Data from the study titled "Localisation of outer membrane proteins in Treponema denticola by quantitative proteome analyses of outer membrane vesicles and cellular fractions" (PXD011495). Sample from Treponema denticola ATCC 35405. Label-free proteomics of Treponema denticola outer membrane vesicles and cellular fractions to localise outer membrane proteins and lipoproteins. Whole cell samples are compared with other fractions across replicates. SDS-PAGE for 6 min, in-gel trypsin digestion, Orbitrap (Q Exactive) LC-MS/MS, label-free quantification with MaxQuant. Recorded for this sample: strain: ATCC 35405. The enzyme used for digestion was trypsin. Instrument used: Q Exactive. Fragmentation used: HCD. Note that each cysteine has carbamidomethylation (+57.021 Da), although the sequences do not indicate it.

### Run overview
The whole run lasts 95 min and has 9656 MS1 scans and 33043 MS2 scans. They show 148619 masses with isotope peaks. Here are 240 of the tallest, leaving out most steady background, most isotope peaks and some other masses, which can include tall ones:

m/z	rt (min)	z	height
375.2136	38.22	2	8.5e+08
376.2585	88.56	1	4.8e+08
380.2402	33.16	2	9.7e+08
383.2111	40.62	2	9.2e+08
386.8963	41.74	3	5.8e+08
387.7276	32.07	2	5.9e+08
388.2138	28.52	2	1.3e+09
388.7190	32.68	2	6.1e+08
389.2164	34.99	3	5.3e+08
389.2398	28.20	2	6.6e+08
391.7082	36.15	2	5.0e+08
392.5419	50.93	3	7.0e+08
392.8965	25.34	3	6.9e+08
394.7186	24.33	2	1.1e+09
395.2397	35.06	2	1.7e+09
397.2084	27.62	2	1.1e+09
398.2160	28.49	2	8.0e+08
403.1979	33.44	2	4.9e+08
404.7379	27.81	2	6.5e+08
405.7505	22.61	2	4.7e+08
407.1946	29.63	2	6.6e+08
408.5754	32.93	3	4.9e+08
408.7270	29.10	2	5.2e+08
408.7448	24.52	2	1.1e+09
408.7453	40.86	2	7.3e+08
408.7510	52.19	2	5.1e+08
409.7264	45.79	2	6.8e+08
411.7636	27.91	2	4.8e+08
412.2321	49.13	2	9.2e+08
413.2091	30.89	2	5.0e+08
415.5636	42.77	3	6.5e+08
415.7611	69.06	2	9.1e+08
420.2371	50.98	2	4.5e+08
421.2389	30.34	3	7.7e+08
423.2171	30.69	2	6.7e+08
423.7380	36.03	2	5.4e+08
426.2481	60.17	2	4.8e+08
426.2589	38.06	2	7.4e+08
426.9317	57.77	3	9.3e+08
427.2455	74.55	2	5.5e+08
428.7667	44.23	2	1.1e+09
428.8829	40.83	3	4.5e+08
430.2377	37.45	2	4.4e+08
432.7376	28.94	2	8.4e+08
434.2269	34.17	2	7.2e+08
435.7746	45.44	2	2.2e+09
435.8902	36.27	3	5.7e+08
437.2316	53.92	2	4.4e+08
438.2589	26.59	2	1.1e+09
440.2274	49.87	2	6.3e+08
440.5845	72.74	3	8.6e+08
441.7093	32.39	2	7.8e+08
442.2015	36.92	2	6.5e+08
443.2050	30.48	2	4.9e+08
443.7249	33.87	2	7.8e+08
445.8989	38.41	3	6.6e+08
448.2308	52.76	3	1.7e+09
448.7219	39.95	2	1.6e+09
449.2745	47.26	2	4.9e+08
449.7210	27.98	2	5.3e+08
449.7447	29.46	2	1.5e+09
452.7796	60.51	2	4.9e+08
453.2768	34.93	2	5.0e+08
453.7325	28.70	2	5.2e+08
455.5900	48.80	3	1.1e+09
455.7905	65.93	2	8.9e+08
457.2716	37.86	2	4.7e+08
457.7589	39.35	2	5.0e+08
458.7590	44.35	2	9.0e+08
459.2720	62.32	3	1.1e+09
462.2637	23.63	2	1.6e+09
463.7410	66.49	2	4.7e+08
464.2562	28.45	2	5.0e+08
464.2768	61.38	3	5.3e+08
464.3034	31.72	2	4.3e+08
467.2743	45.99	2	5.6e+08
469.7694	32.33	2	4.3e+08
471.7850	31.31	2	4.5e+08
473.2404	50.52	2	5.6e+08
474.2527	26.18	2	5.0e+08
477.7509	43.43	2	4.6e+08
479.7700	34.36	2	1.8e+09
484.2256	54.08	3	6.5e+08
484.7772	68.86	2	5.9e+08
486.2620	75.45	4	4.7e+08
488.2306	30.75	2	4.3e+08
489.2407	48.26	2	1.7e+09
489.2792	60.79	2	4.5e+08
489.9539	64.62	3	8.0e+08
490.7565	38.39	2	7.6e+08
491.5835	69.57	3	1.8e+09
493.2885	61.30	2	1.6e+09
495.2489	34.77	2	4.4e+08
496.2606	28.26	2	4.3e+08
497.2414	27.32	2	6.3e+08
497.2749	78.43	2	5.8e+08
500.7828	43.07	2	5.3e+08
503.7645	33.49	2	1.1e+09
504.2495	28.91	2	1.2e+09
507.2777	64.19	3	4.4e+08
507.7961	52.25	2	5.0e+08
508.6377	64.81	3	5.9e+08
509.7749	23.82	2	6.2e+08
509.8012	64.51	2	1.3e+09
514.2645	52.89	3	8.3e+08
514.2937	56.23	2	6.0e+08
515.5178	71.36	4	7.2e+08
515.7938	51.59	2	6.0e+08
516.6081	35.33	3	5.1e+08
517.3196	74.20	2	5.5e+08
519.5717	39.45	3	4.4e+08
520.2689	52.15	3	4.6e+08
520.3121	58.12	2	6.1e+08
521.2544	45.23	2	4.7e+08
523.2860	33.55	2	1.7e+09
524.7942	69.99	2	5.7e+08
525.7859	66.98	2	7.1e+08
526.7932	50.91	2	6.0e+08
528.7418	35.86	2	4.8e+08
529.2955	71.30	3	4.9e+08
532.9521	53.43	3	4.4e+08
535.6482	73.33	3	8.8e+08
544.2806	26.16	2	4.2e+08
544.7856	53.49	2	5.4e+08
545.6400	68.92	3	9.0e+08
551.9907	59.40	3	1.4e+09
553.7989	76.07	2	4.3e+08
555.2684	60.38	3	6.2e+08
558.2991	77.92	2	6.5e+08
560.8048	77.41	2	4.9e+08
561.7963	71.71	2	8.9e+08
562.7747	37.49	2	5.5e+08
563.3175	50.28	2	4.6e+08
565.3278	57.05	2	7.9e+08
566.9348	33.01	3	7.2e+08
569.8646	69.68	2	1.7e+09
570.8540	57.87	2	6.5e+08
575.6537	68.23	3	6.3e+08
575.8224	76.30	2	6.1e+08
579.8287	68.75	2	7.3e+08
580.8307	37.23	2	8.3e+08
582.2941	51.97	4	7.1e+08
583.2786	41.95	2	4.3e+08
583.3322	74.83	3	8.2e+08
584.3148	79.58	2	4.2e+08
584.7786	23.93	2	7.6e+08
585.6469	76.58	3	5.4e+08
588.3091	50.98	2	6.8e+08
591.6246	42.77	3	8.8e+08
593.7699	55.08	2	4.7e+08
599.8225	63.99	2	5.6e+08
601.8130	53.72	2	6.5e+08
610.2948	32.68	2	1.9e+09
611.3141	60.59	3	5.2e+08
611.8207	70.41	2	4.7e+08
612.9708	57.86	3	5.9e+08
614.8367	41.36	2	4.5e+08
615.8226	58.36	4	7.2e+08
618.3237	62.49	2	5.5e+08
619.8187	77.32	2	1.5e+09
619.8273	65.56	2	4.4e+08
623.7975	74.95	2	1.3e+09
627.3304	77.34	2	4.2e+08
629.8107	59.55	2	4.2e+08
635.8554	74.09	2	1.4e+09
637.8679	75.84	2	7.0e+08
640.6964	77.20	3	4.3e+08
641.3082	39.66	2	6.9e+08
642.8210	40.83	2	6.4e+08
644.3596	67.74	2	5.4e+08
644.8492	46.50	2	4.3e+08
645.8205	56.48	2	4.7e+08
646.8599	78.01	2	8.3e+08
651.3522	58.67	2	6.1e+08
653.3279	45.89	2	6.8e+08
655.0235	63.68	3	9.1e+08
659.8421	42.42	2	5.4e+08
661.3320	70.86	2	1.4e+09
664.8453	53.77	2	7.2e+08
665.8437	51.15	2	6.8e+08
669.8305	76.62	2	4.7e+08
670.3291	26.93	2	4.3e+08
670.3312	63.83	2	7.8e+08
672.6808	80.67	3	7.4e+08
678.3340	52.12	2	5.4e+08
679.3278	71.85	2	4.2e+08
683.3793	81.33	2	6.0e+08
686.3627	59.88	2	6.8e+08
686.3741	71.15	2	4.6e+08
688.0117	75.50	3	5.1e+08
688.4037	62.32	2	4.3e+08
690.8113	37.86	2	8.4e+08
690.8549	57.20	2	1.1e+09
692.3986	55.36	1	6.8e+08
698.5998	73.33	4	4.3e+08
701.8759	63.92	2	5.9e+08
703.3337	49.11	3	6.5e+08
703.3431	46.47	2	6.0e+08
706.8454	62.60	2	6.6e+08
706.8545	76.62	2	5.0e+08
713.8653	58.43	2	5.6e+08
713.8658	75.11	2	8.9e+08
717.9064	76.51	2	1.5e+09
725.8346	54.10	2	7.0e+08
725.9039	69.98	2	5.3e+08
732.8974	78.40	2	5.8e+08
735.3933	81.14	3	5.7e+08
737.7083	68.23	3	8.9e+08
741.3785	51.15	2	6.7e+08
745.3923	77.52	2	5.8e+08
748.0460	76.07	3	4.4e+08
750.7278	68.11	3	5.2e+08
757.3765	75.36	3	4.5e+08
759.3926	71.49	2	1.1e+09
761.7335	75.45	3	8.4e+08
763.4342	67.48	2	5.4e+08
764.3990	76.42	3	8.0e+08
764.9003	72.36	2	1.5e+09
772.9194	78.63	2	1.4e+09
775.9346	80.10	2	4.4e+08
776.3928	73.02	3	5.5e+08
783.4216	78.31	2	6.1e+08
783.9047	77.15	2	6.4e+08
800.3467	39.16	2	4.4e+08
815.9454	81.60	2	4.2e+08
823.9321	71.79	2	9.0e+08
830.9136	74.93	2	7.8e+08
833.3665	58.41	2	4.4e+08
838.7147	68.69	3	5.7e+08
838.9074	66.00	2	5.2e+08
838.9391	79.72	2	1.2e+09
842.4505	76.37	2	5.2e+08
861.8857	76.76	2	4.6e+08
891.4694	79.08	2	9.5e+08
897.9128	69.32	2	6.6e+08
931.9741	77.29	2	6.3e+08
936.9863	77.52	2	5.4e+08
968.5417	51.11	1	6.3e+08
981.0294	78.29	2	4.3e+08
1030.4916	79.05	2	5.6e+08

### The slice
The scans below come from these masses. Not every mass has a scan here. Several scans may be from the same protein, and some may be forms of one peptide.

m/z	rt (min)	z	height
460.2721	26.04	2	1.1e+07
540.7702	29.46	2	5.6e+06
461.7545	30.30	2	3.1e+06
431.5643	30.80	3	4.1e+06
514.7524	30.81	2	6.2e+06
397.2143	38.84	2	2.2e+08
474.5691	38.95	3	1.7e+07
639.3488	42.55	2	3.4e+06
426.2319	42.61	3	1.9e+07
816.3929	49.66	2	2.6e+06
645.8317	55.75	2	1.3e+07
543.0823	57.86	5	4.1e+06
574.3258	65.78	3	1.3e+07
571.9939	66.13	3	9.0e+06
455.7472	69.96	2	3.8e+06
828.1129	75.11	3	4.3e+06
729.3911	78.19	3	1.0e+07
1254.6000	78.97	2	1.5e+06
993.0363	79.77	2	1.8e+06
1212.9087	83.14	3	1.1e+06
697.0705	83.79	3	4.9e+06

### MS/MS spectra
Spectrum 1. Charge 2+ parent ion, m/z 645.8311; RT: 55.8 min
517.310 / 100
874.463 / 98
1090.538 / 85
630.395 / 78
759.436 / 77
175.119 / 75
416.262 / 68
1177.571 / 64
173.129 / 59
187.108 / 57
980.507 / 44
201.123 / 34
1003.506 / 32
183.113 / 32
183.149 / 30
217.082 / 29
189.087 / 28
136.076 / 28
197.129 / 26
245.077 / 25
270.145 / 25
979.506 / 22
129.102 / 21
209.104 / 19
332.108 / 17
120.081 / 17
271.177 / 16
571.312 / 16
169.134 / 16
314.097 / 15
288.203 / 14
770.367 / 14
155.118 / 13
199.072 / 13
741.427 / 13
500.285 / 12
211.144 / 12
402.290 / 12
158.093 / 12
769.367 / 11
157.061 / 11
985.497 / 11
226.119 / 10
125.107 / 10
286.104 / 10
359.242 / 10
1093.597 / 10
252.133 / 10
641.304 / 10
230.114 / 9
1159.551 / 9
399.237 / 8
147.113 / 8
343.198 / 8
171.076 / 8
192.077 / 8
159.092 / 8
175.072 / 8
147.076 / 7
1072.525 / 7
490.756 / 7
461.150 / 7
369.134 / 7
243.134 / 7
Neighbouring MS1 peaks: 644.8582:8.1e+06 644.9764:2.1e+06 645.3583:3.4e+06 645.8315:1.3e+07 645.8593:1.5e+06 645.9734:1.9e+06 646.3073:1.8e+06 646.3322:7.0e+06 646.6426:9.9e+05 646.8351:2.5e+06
Ranked matches:
1. LSSEDELTGALR | 0.99
From: DNA gyrase subunit A (gyrA, Q73QZ8)
Peak assignments: 147.076 internal SS-CO, 157.061 internal SS-H2O, 158.093 y1-NH3, 173.129 a2, 175.072 internal SS, 175.119 y1, 183.113 b2-H2O, 189.087 internal SE-CO, 199.072 internal SE-H2O, 201.123 b2, 217.082 internal SE, 230.114 internal TGA, 243.134 internal EL, 245.077 internal ED, 270.145 b3-H2O, 271.177 y2-NH3, 288.203 y2, 314.097 internal SED-H2O, 332.108 internal SED, 343.198 internal LTGA, 359.242 y3, 399.237 y4-NH3, 416.262 y4, 461.150 internal SEDE, 500.285 y5-NH3, 517.310 y5, 630.395 y6, 741.427 y7-H2O, 759.436 y7, 874.463 y8, 985.497 y9-H2O, 1003.506 y9, 1072.525 y10-H2O, 1090.538 y10, 1159.551 y11-H2O, 1177.571 y11

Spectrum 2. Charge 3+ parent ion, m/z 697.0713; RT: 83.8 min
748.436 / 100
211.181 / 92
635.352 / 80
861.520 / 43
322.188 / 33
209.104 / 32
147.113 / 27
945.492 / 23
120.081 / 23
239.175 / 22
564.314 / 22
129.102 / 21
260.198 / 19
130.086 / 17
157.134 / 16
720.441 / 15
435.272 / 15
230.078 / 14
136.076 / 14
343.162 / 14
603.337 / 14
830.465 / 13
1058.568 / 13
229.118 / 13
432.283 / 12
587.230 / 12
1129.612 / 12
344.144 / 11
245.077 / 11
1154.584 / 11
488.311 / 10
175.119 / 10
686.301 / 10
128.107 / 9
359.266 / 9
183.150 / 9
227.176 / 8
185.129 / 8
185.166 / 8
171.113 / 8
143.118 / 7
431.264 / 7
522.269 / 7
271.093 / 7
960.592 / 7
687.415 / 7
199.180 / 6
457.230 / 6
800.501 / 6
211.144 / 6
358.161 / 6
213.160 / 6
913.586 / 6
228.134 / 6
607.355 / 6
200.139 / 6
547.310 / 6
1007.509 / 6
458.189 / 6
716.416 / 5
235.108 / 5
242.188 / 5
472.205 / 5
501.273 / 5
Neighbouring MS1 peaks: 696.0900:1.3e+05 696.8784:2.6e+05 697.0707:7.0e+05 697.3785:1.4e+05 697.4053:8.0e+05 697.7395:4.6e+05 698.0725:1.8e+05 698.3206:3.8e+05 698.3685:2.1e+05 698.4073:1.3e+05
Ranked matches:
1. AHILEALIVAIDNIDEVIK | 0.99
From: DNA gyrase subunit A (gyrA, Q73QZ8)
Peak assignments: 129.102 y1-H2O, 130.086 y1-NH3, 143.118 internal VA-CO, 147.113 y1, 157.134 internal AL-CO, 171.113 internal VA, 185.129 internal AL, 185.166 internal IV-CO, 199.180 internal IL-CO, 200.139 internal NI-CO, 209.104 b2, 213.160 internal IV, 227.176 internal IL, 228.134 internal NI, 229.118 internal ID, 230.078 internal DN, 242.188 y2-H2O, 245.077 internal DE, 260.198 y2, 322.188 b3, 343.162 internal IDN, 344.144 internal DEV, 358.161 internal IDE, 359.266 y3, 431.264 b8^2, 435.272 b4, 457.230 internal IDEV, 458.189 internal DNID, 472.205 internal NIDE, 488.311 y4, 564.314 b5, 603.337 y5, 607.355 a6, 635.352 b6, 716.416 y6, 720.441 a7, 748.436 b7, 830.465 y7, 861.520 b8, 945.492 y8, 960.592 b9, 1058.568 y9, 1129.612 y10

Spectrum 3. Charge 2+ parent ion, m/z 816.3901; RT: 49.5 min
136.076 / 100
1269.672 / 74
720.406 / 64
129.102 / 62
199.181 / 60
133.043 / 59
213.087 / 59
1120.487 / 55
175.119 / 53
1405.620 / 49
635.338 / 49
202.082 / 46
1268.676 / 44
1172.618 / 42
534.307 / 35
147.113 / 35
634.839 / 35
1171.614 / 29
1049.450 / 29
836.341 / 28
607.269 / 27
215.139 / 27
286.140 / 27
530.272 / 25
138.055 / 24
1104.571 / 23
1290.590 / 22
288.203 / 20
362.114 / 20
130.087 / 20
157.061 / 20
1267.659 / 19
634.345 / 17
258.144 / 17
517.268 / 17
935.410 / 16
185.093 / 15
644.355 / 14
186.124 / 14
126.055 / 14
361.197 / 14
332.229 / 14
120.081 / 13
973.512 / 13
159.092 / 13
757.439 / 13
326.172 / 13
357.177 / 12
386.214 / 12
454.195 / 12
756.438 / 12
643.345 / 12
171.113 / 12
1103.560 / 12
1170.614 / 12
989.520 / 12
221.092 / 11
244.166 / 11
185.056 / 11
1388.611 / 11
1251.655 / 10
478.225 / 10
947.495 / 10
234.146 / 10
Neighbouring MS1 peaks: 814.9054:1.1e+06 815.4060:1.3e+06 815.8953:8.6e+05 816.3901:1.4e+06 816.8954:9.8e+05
Ranked matches:
1. IIDGIANVNDETSDR | 0.90
From: DNA gyrase subunit A (gyrA, Q73QZ8)
Peak assignments: 175.119 y1, 199.181 a2, 286.140 internal IDG, 357.177 internal DGIA, 478.225 y4, 607.269 y5, 836.341 y7, 935.410 y8, 1049.450 y9, 1120.487 y10, 1290.590 y12, 1405.620 y13

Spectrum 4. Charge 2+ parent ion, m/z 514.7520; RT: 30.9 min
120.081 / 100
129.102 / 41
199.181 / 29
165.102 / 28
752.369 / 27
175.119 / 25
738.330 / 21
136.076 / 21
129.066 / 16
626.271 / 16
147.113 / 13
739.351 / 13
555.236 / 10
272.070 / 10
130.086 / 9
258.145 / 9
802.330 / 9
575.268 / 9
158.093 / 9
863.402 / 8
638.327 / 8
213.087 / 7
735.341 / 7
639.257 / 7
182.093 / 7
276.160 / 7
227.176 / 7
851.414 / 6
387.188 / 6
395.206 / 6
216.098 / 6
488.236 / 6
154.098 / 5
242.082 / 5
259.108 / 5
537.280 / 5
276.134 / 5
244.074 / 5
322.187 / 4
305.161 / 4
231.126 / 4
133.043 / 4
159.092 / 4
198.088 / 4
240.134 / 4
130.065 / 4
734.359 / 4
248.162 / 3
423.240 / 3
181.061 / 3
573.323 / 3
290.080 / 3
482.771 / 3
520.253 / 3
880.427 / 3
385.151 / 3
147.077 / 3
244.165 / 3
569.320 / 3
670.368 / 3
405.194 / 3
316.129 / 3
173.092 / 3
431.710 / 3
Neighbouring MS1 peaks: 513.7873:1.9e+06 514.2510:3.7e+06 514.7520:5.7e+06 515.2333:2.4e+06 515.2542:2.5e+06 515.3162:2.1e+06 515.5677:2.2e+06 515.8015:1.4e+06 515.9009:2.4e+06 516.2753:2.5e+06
Ranked matches:
1. ILYSM[Oxidation]EEK | 0.90
From: DNA gyrase subunit A (gyrA, Q73QZ8)
Peak assignments: 129.102 y1-H2O, 130.086 y1-NH3, 136.076 imm Y, 147.113 y1, 199.181 a2, 227.176 b2, 258.145 y2-H2O, 276.160 y2, 387.188 y3-H2O, 405.194 y3, 488.236 y4-CH4SO, 575.268 y5-CH4SO, 639.257 y5, 735.341 b6-H2O, 738.330 y6-CH4SO, 802.330 y6, 851.414 y7-CH4SO
Another precursor seems to contribute: FQNTNTFR/2 at m/z 514.25, with 175.119 y1, 276.134 b2, 322.187 y2, 537.280 y4, 638.327 y5, 752.369 y6, 880.427 y7

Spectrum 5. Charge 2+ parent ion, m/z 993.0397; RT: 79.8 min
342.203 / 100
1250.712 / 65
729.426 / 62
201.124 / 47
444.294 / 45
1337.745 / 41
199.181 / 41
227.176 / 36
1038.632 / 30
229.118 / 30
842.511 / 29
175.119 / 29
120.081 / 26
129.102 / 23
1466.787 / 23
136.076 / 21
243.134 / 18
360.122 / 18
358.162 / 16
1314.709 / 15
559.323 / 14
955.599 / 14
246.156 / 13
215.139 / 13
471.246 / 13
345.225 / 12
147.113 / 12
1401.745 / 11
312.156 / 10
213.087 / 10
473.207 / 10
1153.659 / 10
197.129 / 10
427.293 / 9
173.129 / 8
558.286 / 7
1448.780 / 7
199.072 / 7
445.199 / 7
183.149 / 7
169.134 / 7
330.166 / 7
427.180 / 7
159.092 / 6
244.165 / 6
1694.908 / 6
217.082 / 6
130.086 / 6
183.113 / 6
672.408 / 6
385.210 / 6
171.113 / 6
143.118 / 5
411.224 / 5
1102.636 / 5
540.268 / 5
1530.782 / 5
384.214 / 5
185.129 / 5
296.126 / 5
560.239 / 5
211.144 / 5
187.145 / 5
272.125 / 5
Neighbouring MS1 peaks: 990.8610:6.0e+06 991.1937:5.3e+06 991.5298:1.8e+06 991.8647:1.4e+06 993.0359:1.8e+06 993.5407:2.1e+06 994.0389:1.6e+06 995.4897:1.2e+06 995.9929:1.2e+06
Ranked matches:
1. ILDIESPDM[Oxidation]LIGLDVVAR | 0.99
From: DNA gyrase subunit A (gyrA, Q73QZ8)
Peak assignments: 143.118 internal IG-CO, 171.113 internal IG, 175.119 y1, 199.072 internal ES-H2O, 199.181 a2, 201.124 internal LD-CO, 213.087 internal PD, 215.139 internal IE-CO, 217.082 internal ES, 227.176 b2, 229.118 internal LD, 243.134 internal IE, 246.156 y2, 312.156 internal IES-H2O, 330.166 internal IES, 342.203 b3, 345.225 y3, 358.162 internal DIE, 360.122 internal PDM[Oxidation], 385.210 internal GLDV, 444.294 y4, 471.246 internal LDIE, 473.207 internal PDM[Oxidation]L, 559.323 y5, 672.408 y6, 729.426 y7, 842.511 y8, 955.599 y9, 1038.632 y10-CH4SO, 1102.636 y10, 1153.659 y11-CH4SO, 1250.712 y12-CH4SO, 1314.709 y12, 1337.745 y13-CH4SO, 1401.745 y13, 1466.787 y14-CH4SO, 1530.782 y14, 1694.908 y16-CH4SO

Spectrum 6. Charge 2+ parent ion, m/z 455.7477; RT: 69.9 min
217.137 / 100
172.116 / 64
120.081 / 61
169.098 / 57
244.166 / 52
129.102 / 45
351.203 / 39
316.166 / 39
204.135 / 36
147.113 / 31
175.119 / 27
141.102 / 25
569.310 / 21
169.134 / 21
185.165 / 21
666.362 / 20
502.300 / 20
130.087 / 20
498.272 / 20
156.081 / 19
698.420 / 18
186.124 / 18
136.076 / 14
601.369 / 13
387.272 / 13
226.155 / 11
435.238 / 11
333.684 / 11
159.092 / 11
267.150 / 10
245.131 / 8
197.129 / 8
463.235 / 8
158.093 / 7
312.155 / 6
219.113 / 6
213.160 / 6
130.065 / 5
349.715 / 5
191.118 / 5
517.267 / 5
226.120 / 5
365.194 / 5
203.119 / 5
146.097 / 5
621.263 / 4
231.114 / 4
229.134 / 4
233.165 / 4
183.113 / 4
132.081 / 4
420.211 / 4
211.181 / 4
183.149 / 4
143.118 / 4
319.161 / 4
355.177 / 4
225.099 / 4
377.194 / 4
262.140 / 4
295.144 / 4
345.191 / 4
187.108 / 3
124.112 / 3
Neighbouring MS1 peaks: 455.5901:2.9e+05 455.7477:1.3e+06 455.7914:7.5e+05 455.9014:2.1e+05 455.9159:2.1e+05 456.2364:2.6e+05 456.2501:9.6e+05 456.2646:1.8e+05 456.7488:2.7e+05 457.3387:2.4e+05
Ranked matches:
1. MLPAFFGK | 0.99
From: Amino acid permease family protein (TDE_0074, Q73RL4)
Peak assignments: 120.081 imm F, 129.102 y1-H2O, 130.087 y1-NH3, 147.113 y1, 186.124 y2-H2O, 187.108 y2-NH3, 204.135 y2, 217.137 a2, 245.131 b2, 316.166 internal PAF, 333.684 y6^2, 351.203 y3, 463.235 internal PAFF, 498.272 y4, 569.310 y5, 666.362 y6

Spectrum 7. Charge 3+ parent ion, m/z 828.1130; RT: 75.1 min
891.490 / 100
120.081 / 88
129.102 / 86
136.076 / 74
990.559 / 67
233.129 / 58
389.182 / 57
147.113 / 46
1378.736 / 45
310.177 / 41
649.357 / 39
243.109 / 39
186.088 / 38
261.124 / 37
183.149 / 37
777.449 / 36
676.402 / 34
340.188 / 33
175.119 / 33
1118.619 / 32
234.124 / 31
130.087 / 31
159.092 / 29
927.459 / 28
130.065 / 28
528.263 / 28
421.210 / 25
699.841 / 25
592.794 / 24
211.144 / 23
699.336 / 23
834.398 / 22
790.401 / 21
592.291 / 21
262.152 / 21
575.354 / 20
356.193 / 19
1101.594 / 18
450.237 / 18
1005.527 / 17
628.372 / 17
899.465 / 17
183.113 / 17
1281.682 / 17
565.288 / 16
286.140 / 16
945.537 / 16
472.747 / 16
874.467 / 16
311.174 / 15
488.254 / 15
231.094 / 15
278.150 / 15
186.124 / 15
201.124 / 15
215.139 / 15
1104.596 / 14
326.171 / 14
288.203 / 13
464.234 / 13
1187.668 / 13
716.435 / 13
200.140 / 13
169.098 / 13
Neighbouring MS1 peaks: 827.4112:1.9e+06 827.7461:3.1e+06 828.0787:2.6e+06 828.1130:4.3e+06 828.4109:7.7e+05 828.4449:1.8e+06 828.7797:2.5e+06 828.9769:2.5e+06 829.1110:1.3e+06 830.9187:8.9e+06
Ranked matches:
1. GKETIVFTEVPYQVNTTTLVSR | 0.99
From: DNA gyrase subunit A (gyrA, Q73QZ8)
Peak assignments: 120.081 imm F, 136.076 imm Y, 169.098 b2-NH3, 175.119 y1, 186.124 b2, 262.152 y2, 326.171 internal EVP, 389.182 internal PYQ, 488.254 internal VPYQ, 575.354 y5, 628.372 b6, 676.402 y6, 777.449 y7, 874.467 y8-NH3, 891.490 y8, 990.559 y9, 1005.527 b9, 1101.594 y10-NH3, 1104.596 b10, 1118.619 y10, 1281.682 y11, 1378.736 y12

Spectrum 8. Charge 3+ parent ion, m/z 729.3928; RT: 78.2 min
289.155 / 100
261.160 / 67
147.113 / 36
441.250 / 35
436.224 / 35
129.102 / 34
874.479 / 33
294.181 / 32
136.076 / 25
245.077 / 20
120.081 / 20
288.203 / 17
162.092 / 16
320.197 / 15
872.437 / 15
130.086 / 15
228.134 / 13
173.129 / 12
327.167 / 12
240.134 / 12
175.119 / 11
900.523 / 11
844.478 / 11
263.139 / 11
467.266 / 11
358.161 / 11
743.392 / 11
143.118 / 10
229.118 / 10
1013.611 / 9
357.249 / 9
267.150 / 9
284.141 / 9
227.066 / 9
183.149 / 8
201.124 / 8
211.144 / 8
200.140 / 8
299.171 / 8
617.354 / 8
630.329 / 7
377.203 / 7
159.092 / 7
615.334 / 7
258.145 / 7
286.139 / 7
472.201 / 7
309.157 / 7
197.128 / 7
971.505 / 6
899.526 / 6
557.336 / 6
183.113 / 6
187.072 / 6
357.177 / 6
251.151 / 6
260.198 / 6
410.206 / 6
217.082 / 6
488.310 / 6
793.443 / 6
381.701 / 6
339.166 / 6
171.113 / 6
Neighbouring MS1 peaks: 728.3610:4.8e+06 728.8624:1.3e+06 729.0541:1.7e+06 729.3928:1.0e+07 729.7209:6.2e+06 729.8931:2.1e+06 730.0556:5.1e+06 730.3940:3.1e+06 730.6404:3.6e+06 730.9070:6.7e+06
Ranked matches:
1. KTDIVADEVEELNIEDLIK | 0.90
From: DNA gyrase subunit A (gyrA, Q73QZ8)
Peak assignments: 129.102 y1-H2O, 130.086 y1-NH3, 147.113 y1, 260.198 y2, 327.167 b3-H2O, 488.310 y4, 557.336 b5, 617.354 y5, 743.392 b7, 844.478 y7, 872.437 b8, 971.505 b9

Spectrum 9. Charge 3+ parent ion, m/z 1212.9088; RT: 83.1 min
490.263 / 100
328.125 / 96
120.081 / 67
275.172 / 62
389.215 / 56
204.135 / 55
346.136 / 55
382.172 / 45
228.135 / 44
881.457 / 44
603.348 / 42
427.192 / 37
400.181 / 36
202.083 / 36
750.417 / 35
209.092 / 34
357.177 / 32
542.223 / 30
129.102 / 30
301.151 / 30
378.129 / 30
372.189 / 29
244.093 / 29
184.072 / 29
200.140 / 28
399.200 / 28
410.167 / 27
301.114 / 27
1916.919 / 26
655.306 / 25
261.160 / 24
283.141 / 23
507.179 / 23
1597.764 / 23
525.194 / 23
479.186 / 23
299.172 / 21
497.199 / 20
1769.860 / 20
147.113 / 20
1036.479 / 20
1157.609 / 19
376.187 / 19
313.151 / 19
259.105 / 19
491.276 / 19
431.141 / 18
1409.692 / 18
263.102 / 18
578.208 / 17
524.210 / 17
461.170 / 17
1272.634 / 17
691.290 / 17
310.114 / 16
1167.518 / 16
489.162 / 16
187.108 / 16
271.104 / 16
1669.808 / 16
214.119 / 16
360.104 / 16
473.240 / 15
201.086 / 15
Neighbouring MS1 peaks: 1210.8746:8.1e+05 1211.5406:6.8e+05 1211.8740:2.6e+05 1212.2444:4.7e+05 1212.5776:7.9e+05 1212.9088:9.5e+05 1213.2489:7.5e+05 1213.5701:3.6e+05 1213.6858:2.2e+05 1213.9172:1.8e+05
Ranked matches:
1. GSNSVNLAEDDFLDQIFTASTHDYIMFITNAGK at M+2 | 0.95
2. GSNSVN[Deamidated]LAEDDFLDQIFTASTHDYIMFITNAGK at M+1 | 0.05
Deamidation and a 13C precursor both add about 1 Da.
From: DNA gyrase subunit A (gyrA, Q73QZ8)
Peak assignments (first sequence): 120.081 imm F, 129.102 y1-H2O, 147.113 y1, 184.072 internal SN-H2O, 187.108 y2-NH3, 200.140 internal NL-CO, 201.086 internal AE, 202.083 internal SN, 204.135 y2, 214.119 internal VN, 228.135 internal NL, 244.093 internal DQ, 259.105 b3, 261.160 internal FL, 263.102 internal DF, 275.172 y3, 283.141 internal NSV-H2O, 299.172 internal NLA, 301.151 internal NSV, 328.125 b4-H2O, 346.136 b4, 357.177 internal LDQ, 360.104 internal EDD, 372.189 y4-NH3, 376.187 internal DFL, 378.129 internal DDF, 389.215 y4, 427.192 b5-H2O, 431.141 internal AEDD, 473.240 y5-NH3, 490.263 y5, 542.223 b6-NH3, 603.348 y6, 655.306 b7-NH3, 750.417 y7, 881.457 y8, 1157.609 y10, 1272.634 y11, 1409.692 y12, 1597.764 y14, 1769.860 y16, 1916.919 y17

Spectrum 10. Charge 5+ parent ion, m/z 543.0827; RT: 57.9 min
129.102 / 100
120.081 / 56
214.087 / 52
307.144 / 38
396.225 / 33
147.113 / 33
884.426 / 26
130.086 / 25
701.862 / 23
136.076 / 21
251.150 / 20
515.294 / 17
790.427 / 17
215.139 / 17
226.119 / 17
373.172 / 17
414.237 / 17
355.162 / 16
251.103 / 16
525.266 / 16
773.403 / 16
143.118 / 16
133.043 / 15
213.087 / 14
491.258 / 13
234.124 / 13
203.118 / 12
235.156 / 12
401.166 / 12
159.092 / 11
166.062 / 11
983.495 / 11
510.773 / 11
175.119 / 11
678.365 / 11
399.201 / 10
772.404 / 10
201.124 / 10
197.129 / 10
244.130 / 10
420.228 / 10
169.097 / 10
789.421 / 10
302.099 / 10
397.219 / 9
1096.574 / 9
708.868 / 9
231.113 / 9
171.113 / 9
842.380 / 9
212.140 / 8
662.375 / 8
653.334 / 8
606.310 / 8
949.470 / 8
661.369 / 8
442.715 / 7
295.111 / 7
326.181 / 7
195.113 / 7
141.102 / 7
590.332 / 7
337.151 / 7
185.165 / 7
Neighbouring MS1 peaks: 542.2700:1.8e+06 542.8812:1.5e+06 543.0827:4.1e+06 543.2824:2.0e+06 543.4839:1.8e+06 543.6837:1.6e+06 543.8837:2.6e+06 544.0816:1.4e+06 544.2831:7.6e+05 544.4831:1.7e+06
Ranked matches: no peptide assigned

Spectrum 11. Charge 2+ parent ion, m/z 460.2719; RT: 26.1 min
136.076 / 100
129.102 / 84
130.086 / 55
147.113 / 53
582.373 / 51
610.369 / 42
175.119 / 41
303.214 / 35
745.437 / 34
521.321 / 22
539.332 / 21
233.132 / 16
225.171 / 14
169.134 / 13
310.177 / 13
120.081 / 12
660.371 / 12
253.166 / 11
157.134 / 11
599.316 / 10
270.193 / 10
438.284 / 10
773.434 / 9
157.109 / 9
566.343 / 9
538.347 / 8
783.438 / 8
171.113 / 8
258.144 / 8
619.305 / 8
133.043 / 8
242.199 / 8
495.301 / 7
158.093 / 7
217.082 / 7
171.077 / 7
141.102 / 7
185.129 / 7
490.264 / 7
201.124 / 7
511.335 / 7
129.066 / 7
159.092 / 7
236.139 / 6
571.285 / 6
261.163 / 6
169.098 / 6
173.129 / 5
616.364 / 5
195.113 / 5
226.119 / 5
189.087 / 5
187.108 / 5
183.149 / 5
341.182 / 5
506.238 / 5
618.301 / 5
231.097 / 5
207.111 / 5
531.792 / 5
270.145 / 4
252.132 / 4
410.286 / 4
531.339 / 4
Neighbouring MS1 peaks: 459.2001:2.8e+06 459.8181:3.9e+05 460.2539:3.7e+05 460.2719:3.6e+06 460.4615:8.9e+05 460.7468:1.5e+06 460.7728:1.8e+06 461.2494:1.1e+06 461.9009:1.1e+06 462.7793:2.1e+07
Ranked matches:
1. RIPATAYK | 0.99
From: DNA gyrase subunit A (gyrA, Q73QZ8)
Peak assignments: 129.102 y1-H2O, 130.086 y1-NH3, 136.076 imm Y, 141.102 internal PA-CO, 147.113 y1, 169.098 internal PA, 242.199 a2, 252.132 internal PAT-H2O, 253.166 b2-NH3, 261.163 b5-H2O^2, 270.145 internal PAT, 270.193 b2, 310.177 y2, 341.182 internal PATA, 410.286 a4, 438.284 b4, 511.335 a5, 521.321 b5-H2O, 539.332 b5, 582.373 a6, 610.369 b6, 745.437 a7, 773.434 b7

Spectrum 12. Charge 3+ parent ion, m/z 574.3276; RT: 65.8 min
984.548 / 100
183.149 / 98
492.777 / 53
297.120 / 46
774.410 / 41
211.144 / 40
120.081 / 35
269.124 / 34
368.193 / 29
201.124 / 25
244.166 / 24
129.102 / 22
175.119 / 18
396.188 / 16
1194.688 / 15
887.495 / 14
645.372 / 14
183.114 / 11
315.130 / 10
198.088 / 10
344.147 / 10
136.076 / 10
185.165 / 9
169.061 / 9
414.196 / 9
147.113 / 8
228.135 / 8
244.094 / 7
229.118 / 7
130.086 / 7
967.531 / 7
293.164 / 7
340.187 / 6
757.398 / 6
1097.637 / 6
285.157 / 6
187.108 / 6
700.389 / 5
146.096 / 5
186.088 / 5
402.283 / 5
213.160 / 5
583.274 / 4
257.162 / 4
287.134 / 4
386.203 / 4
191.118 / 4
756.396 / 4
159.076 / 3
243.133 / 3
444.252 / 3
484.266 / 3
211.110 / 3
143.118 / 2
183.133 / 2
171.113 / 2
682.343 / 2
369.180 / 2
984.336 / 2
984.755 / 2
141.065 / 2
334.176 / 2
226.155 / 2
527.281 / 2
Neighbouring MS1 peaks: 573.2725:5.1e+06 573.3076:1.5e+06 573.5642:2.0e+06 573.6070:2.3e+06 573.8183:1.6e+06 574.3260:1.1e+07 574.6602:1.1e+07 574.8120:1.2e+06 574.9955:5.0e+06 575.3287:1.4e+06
Ranked matches:
1. EGGAVIPIPIENEVKR | 0.99
From: DNA gyrase subunit A (gyrA, Q73QZ8)
Peak assignments: 143.118 internal AV-CO, 159.076 a2, 169.061 b2-H2O, 171.113 internal AV, 175.119 y1, 183.149 internal IP-CO, 185.165 internal VI-CO, 186.088 internal GGA, 201.124 internal EV-CO, 211.110 internal EV-H2O, 211.144 internal IP, 213.160 internal VI, 228.135 internal GAV, 229.118 internal EV, 243.133 internal IE, 244.094 b3, 257.162 y4-H2O^2, 285.157 internal GGAV, 287.134 a4, 297.120 b4-H2O, 315.130 b4, 340.187 internal PIE, 386.203 a5, 396.188 b5-H2O, 402.283 y3, 414.196 b5, 444.252 y7^2, 484.266 y8-NH3^2, 492.777 y8^2, 527.281 b6, 583.274 internal PIENE, 645.372 y5, 682.343 internal PIENEV, 756.396 y6-H2O, 774.410 y6, 887.495 y7, 984.548 y8, 1097.637 y9, 1194.688 y10

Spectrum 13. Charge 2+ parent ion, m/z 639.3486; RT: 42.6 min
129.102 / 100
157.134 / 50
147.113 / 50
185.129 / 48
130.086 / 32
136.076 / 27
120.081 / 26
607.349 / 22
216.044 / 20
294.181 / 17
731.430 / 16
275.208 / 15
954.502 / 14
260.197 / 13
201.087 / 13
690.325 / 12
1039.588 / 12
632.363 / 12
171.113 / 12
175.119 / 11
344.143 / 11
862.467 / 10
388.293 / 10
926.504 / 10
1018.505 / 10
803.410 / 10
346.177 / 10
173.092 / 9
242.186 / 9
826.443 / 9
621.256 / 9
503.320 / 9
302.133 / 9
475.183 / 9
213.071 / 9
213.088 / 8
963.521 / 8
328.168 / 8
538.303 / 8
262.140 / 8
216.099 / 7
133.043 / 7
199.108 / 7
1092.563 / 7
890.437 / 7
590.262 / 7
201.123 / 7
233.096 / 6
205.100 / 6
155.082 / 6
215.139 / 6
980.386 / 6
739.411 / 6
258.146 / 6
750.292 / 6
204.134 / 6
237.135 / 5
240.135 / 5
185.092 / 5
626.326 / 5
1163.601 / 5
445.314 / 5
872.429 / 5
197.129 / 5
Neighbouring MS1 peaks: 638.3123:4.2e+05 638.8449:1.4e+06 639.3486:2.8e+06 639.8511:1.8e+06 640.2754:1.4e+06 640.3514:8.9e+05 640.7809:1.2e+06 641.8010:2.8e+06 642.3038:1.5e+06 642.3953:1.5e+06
Ranked matches:
1. IAETMVEDIKK at M+1 | 0.99
From: DNA gyrase subunit A (gyrA, Q73QZ8)
Peak assignments: 129.102 y1-H2O, 130.086 y1-NH3, 147.113 y1, 157.134 a2, 185.129 b2, 275.208 y2, 302.133 internal AET, 388.293 y3, 475.183 internal MVED, 503.320 y4, 632.363 y5, 731.430 y6, 862.467 y7, 963.521 y8, 1092.563 y9, 1163.601 y10

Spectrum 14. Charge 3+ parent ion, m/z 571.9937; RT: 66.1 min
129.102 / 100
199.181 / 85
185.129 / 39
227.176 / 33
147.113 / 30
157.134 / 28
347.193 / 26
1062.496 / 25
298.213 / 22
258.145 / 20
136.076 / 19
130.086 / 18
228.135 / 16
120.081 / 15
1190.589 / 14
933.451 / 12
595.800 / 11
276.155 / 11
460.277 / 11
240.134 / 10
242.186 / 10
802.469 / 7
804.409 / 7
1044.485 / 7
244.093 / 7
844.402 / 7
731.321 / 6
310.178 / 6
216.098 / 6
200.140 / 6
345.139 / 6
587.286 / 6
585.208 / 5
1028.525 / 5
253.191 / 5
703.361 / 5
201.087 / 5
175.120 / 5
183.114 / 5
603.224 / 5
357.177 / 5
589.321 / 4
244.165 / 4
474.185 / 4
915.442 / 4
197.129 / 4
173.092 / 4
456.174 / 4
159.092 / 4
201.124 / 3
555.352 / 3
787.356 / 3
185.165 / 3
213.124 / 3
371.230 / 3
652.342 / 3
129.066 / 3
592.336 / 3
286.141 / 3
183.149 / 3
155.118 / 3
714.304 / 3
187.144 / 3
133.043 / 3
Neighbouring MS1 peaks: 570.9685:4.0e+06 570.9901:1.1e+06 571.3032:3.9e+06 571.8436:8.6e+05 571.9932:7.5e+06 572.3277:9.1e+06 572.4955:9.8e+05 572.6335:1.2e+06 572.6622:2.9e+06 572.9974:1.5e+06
Ranked matches:
1. ILALIKEETNEIAEK | 0.99
From: DNA gyrase subunit A (gyrA, Q73QZ8)
Peak assignments: 129.102 y1-H2O, 130.086 y1-NH3, 147.113 y1, 157.134 internal LA-CO, 173.092 internal AE-CO, 185.129 internal LA, 199.181 a2, 201.087 internal AE, 216.098 internal TN, 227.176 b2, 242.186 internal IK, 244.093 internal NE, 258.145 y2-H2O, 276.155 y2, 298.213 b3, 345.139 internal ETN, 347.193 y3, 357.177 internal NEI, 371.230 internal IKE, 460.277 y4, 474.185 internal EETN, 587.286 y10-NH3^2, 589.321 y5, 595.800 y10^2, 652.342 y11^2, 703.361 y6, 804.409 y7, 915.442 y8-H2O, 933.451 y8, 1044.485 y9-H2O, 1062.496 y9, 1190.589 y10

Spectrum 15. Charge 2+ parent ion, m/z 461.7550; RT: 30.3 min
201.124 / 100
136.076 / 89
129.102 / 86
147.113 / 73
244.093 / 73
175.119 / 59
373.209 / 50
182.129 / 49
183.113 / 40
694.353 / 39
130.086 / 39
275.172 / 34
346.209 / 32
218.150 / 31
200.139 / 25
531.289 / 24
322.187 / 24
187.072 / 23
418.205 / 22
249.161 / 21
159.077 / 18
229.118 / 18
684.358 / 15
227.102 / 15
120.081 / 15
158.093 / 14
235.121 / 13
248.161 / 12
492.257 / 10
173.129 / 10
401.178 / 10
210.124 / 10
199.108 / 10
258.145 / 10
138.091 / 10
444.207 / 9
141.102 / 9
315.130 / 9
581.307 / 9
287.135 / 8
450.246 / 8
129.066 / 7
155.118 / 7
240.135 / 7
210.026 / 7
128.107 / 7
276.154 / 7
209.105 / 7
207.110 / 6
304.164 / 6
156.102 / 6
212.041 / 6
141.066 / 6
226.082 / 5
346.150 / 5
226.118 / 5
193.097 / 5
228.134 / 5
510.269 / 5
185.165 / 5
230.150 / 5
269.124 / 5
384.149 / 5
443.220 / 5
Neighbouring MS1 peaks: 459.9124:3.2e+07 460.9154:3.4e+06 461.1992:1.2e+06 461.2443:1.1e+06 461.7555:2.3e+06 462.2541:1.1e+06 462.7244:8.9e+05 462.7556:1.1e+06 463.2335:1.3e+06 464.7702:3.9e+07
Ranked matches:
1. DLLAHPEK | 0.99
From: DNA gyrase subunit A (gyrA, Q73QZ8)
Peak assignments: 129.102 y1-H2O, 130.086 y1-NH3, 147.113 y1, 201.124 a2, 229.118 b2, 258.145 y2-H2O, 276.154 y2, 322.187 internal LAH, 373.209 y3, 492.257 y4-H2O, 510.269 y4, 581.307 y5

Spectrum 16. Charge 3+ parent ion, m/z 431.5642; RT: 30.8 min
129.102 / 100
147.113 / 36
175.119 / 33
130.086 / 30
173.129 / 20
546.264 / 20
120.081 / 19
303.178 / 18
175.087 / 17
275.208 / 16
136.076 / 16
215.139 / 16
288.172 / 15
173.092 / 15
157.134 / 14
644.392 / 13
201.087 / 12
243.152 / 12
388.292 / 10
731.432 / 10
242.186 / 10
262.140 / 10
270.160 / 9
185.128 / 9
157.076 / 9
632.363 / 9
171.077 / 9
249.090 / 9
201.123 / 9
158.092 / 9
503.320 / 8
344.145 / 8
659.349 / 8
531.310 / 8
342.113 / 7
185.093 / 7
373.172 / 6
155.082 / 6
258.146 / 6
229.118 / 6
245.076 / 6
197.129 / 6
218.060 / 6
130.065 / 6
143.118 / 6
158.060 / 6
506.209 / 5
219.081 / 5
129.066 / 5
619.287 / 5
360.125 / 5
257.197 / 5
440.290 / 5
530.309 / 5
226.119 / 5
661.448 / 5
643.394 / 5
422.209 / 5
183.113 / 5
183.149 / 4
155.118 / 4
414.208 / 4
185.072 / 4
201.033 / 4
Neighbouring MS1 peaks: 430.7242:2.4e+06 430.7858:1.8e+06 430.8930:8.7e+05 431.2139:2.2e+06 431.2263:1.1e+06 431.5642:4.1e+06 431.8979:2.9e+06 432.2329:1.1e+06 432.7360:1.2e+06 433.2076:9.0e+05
Ranked matches:
1. IAETM[Oxidation]VEDIKK | 0.99
From: DNA gyrase subunit A (gyrA, Q73QZ8)
Peak assignments: 129.102 y1-H2O, 130.086 y1-NH3, 147.113 y1, 157.134 a2, 185.128 b2, 257.197 y2-H2O, 275.208 y2, 344.145 internal VED, 388.292 y3, 503.320 y4, 546.264 y9-NH3^2, 632.363 y5, 731.432 y6

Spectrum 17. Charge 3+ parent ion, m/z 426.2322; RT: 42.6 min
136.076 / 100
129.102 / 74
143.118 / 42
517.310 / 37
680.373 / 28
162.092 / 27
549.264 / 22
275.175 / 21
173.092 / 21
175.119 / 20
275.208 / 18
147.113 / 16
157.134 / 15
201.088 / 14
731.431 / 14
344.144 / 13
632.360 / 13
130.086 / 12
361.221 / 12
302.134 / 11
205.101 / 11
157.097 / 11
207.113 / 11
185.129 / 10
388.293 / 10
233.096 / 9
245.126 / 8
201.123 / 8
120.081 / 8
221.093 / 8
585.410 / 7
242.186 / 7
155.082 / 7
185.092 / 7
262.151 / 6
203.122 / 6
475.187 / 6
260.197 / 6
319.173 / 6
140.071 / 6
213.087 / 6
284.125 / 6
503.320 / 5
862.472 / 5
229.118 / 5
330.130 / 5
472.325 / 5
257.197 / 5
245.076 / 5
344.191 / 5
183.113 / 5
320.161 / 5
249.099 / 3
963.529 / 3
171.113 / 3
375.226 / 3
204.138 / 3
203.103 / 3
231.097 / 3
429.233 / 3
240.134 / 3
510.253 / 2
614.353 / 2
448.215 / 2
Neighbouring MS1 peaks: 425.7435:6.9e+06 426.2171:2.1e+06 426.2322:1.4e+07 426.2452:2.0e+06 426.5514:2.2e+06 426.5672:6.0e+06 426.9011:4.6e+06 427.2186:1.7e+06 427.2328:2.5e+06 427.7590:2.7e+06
Relative to scan 16, the neutral mass is about 16.00 Da lighter. The peaks in common include that scan's b2, y1, y2, y3, y4, y5 and y6.
Ranked matches:
1. IAETMVEDIKK | 0.99
From: DNA gyrase subunit A (gyrA, Q73QZ8)
Peak assignments: 129.102 y1-H2O, 130.086 y1-NH3, 147.113 y1, 157.134 a2, 185.129 b2, 257.197 y2-H2O, 275.208 y2, 388.293 y3, 503.320 y4, 614.353 y5-H2O, 632.360 y5, 731.431 y6, 862.472 y7, 963.529 y8

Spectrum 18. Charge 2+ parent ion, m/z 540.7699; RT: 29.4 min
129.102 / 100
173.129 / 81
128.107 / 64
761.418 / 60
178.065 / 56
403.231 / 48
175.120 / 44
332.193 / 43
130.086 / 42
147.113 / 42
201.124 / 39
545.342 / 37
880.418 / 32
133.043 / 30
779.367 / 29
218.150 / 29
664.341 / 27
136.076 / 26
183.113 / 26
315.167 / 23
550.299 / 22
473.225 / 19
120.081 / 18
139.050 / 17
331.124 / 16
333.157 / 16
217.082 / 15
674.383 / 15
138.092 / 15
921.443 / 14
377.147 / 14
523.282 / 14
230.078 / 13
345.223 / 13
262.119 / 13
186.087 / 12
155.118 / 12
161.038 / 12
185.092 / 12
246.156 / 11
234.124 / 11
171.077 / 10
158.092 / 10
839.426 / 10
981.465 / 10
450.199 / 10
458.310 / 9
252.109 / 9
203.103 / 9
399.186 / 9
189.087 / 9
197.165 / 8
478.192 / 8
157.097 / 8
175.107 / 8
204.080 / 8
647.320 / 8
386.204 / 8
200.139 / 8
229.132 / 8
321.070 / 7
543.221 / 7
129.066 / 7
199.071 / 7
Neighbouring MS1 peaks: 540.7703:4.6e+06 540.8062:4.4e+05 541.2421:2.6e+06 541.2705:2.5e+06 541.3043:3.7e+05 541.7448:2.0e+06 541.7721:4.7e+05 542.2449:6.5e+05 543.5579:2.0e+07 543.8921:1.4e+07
Ranked matches:
1. VTTDNFANAK | 0.99
From: DNA gyrase subunit A (gyrA, Q73QZ8)
Peak assignments: 120.081 imm F, 129.102 y1-H2O, 130.086 y1-NH3, 147.113 y1, 173.129 a2, 183.113 b2-H2O, 200.139 y2-H2O, 201.124 b2, 218.150 y2, 315.167 y3-NH3, 331.124 internal TDN, 332.193 y3, 333.157 internal NFA, 377.147 internal DNF, 386.204 y4-NH3, 399.186 b4-H2O, 403.231 y4, 478.192 internal TDNF, 550.299 y5, 647.320 y6-NH3, 664.341 y6, 779.367 y7, 880.418 y8, 981.465 y9

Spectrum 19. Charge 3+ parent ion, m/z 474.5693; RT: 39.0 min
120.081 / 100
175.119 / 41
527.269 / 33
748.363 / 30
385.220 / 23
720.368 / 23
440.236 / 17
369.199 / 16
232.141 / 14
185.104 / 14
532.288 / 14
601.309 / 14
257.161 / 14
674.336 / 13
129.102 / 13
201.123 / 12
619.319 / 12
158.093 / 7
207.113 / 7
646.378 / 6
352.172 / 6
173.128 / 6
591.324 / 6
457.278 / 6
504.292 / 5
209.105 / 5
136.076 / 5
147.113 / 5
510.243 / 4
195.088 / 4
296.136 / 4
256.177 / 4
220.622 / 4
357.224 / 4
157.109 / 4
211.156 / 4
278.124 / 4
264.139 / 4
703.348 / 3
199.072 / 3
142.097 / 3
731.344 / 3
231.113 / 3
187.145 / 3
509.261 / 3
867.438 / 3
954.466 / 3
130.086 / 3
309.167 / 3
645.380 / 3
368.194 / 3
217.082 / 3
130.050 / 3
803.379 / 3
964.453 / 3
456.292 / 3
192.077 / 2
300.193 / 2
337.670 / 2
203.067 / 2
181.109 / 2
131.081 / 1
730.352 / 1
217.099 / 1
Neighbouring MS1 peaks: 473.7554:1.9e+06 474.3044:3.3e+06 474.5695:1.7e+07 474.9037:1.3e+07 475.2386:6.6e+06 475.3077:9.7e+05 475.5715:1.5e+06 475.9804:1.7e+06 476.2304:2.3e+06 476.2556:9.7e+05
Ranked matches:
1. RVEFSEFSAHGR | 0.99
From: DNA gyrase subunit A (gyrA, Q73QZ8)
Peak assignments: 120.081 b2-NH3^2, 157.109 y1-H2O, 158.093 y1-NH3, 175.119 y1, 181.109 internal AH-CO, 185.104 y3^2, 195.088 internal HG, 199.072 internal SE-H2O, 209.105 internal AH, 217.082 internal SE, 220.622 y4^2, 232.141 y2, 256.177 b2, 264.139 y5^2, 278.124 internal SAH-H2O, 296.136 internal SAH, 337.670 y6^2, 352.172 y3-NH3, 357.224 a3, 368.194 b3-NH3, 369.199 y3, 385.220 b3, 440.236 y4, 504.292 a4, 509.261 y5-H2O, 510.243 y5-NH3, 527.269 y5, 532.288 b4, 591.324 a5, 601.309 b5-H2O, 619.319 b5, 674.336 y6, 720.368 a6, 730.352 b6-H2O, 748.363 b6, 803.379 y7, 964.453 b8-H2O

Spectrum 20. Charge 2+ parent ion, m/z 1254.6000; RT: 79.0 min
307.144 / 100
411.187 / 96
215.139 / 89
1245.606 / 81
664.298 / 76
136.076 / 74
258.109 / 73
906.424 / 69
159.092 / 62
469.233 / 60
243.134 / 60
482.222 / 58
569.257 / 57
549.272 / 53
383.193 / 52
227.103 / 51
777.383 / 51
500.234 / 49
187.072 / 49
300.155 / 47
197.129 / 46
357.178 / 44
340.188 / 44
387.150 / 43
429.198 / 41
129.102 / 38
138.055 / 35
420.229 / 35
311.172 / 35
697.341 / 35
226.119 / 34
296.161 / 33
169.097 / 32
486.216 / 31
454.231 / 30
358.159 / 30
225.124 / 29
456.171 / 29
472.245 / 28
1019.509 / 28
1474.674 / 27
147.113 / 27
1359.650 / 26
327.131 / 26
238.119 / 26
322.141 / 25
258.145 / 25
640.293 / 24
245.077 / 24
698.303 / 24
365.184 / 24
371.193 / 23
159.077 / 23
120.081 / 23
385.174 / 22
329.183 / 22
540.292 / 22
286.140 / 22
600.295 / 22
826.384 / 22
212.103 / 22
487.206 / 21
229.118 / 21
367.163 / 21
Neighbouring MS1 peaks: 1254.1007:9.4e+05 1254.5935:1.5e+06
Ranked matches:
1. EIADAVSAYIDNPEIEIDELCK at M+1 | 0.99
From: DNA gyrase subunit A (gyrA, Q73QZ8)
Peak assignments: 129.102 y1-H2O, 136.076 imm Y, 147.113 y1, 159.077 internal SA, 187.072 internal AD, 212.103 internal NP, 215.139 a2, 225.124 b2-H2O, 227.103 internal PE, 229.118 internal ID, 243.134 b2, 245.077 internal DE, 258.109 internal ADA, 258.145 internal AVS, 286.140 internal DAV, 296.161 b3-H2O, 300.155 internal IAD, 307.144 y2, 322.141 internal SAY, 327.131 internal DNP, 329.183 internal AVSA, 340.188 internal PEI, 357.178 internal ADAV, 358.159 internal EID, 371.193 internal IADA, 411.187 b4-H2O, 420.229 y3, 429.198 b4, 454.231 internal NPEI, 456.171 internal DNPE, 469.233 internal PEIE, 482.222 b5-H2O, 487.206 internal EIDE, 500.234 b5, 549.272 y4, 664.298 y5, 697.341 internal PEIEID, 777.383 y6, 906.424 y7, 1019.509 y8, 1245.606 y10, 1359.650 b13, 1474.674 y12

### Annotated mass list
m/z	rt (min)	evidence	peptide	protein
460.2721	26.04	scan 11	RIPATAYK	gyrA
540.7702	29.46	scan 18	VTTDNFANAK	gyrA
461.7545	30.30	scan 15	DLLAHPEK	gyrA
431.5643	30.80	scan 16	IAETM[Oxidation]VEDIKK	gyrA
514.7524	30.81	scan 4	ILYSM[Oxidation]EEK	gyrA
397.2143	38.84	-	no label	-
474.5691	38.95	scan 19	RVEFSEFSAHGR	gyrA
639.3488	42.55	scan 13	IAETMVEDIKK at M+1	gyrA
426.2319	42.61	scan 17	IAETMVEDIKK	gyrA
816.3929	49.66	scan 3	IIDGIANVNDETSDR	gyrA
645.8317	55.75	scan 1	LSSEDELTGALR	gyrA
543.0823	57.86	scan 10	no label	-
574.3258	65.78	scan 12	EGGAVIPIPIENEVKR	gyrA
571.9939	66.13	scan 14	ILALIKEETNEIAEK	gyrA
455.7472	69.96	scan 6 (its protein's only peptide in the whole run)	MLPAFFGK	Amino acid permease family protein (Q73RL4) (rests on one peptide)
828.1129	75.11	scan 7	GKETIVFTEVPYQVNTTTLVSR	gyrA
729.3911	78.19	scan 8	KTDIVADEVEELNIEDLIK	gyrA
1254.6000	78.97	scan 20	EIADAVSAYIDNPEIEIDELCK at M+1	gyrA
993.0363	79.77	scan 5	ILDIESPDM[Oxidation]LIGLDVVAR	gyrA
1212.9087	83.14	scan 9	GSNSVNLAEDDFLDQIFTASTHDYIMFITNAGK at M+2	gyrA
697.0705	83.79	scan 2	AHILEALIVAIDNIDEVIK	gyrA

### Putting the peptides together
- Scans 1, 2, 3, 4, 5, 7, 8, 9, 11, 12, 13, 14, 15, 16, 17, 18, 19 and 20: 16 peptides of DNA gyrase subunit A (gyrA, Q73QZ8). These scans cover residues 8-23, 52-59, 134-144, 193-214, 258-279, 288-302, 381-399, 460-482, 488-506, 522-529, 537-569, 629-638, 697-708, 726-737 and 795-812 of its 815 residues.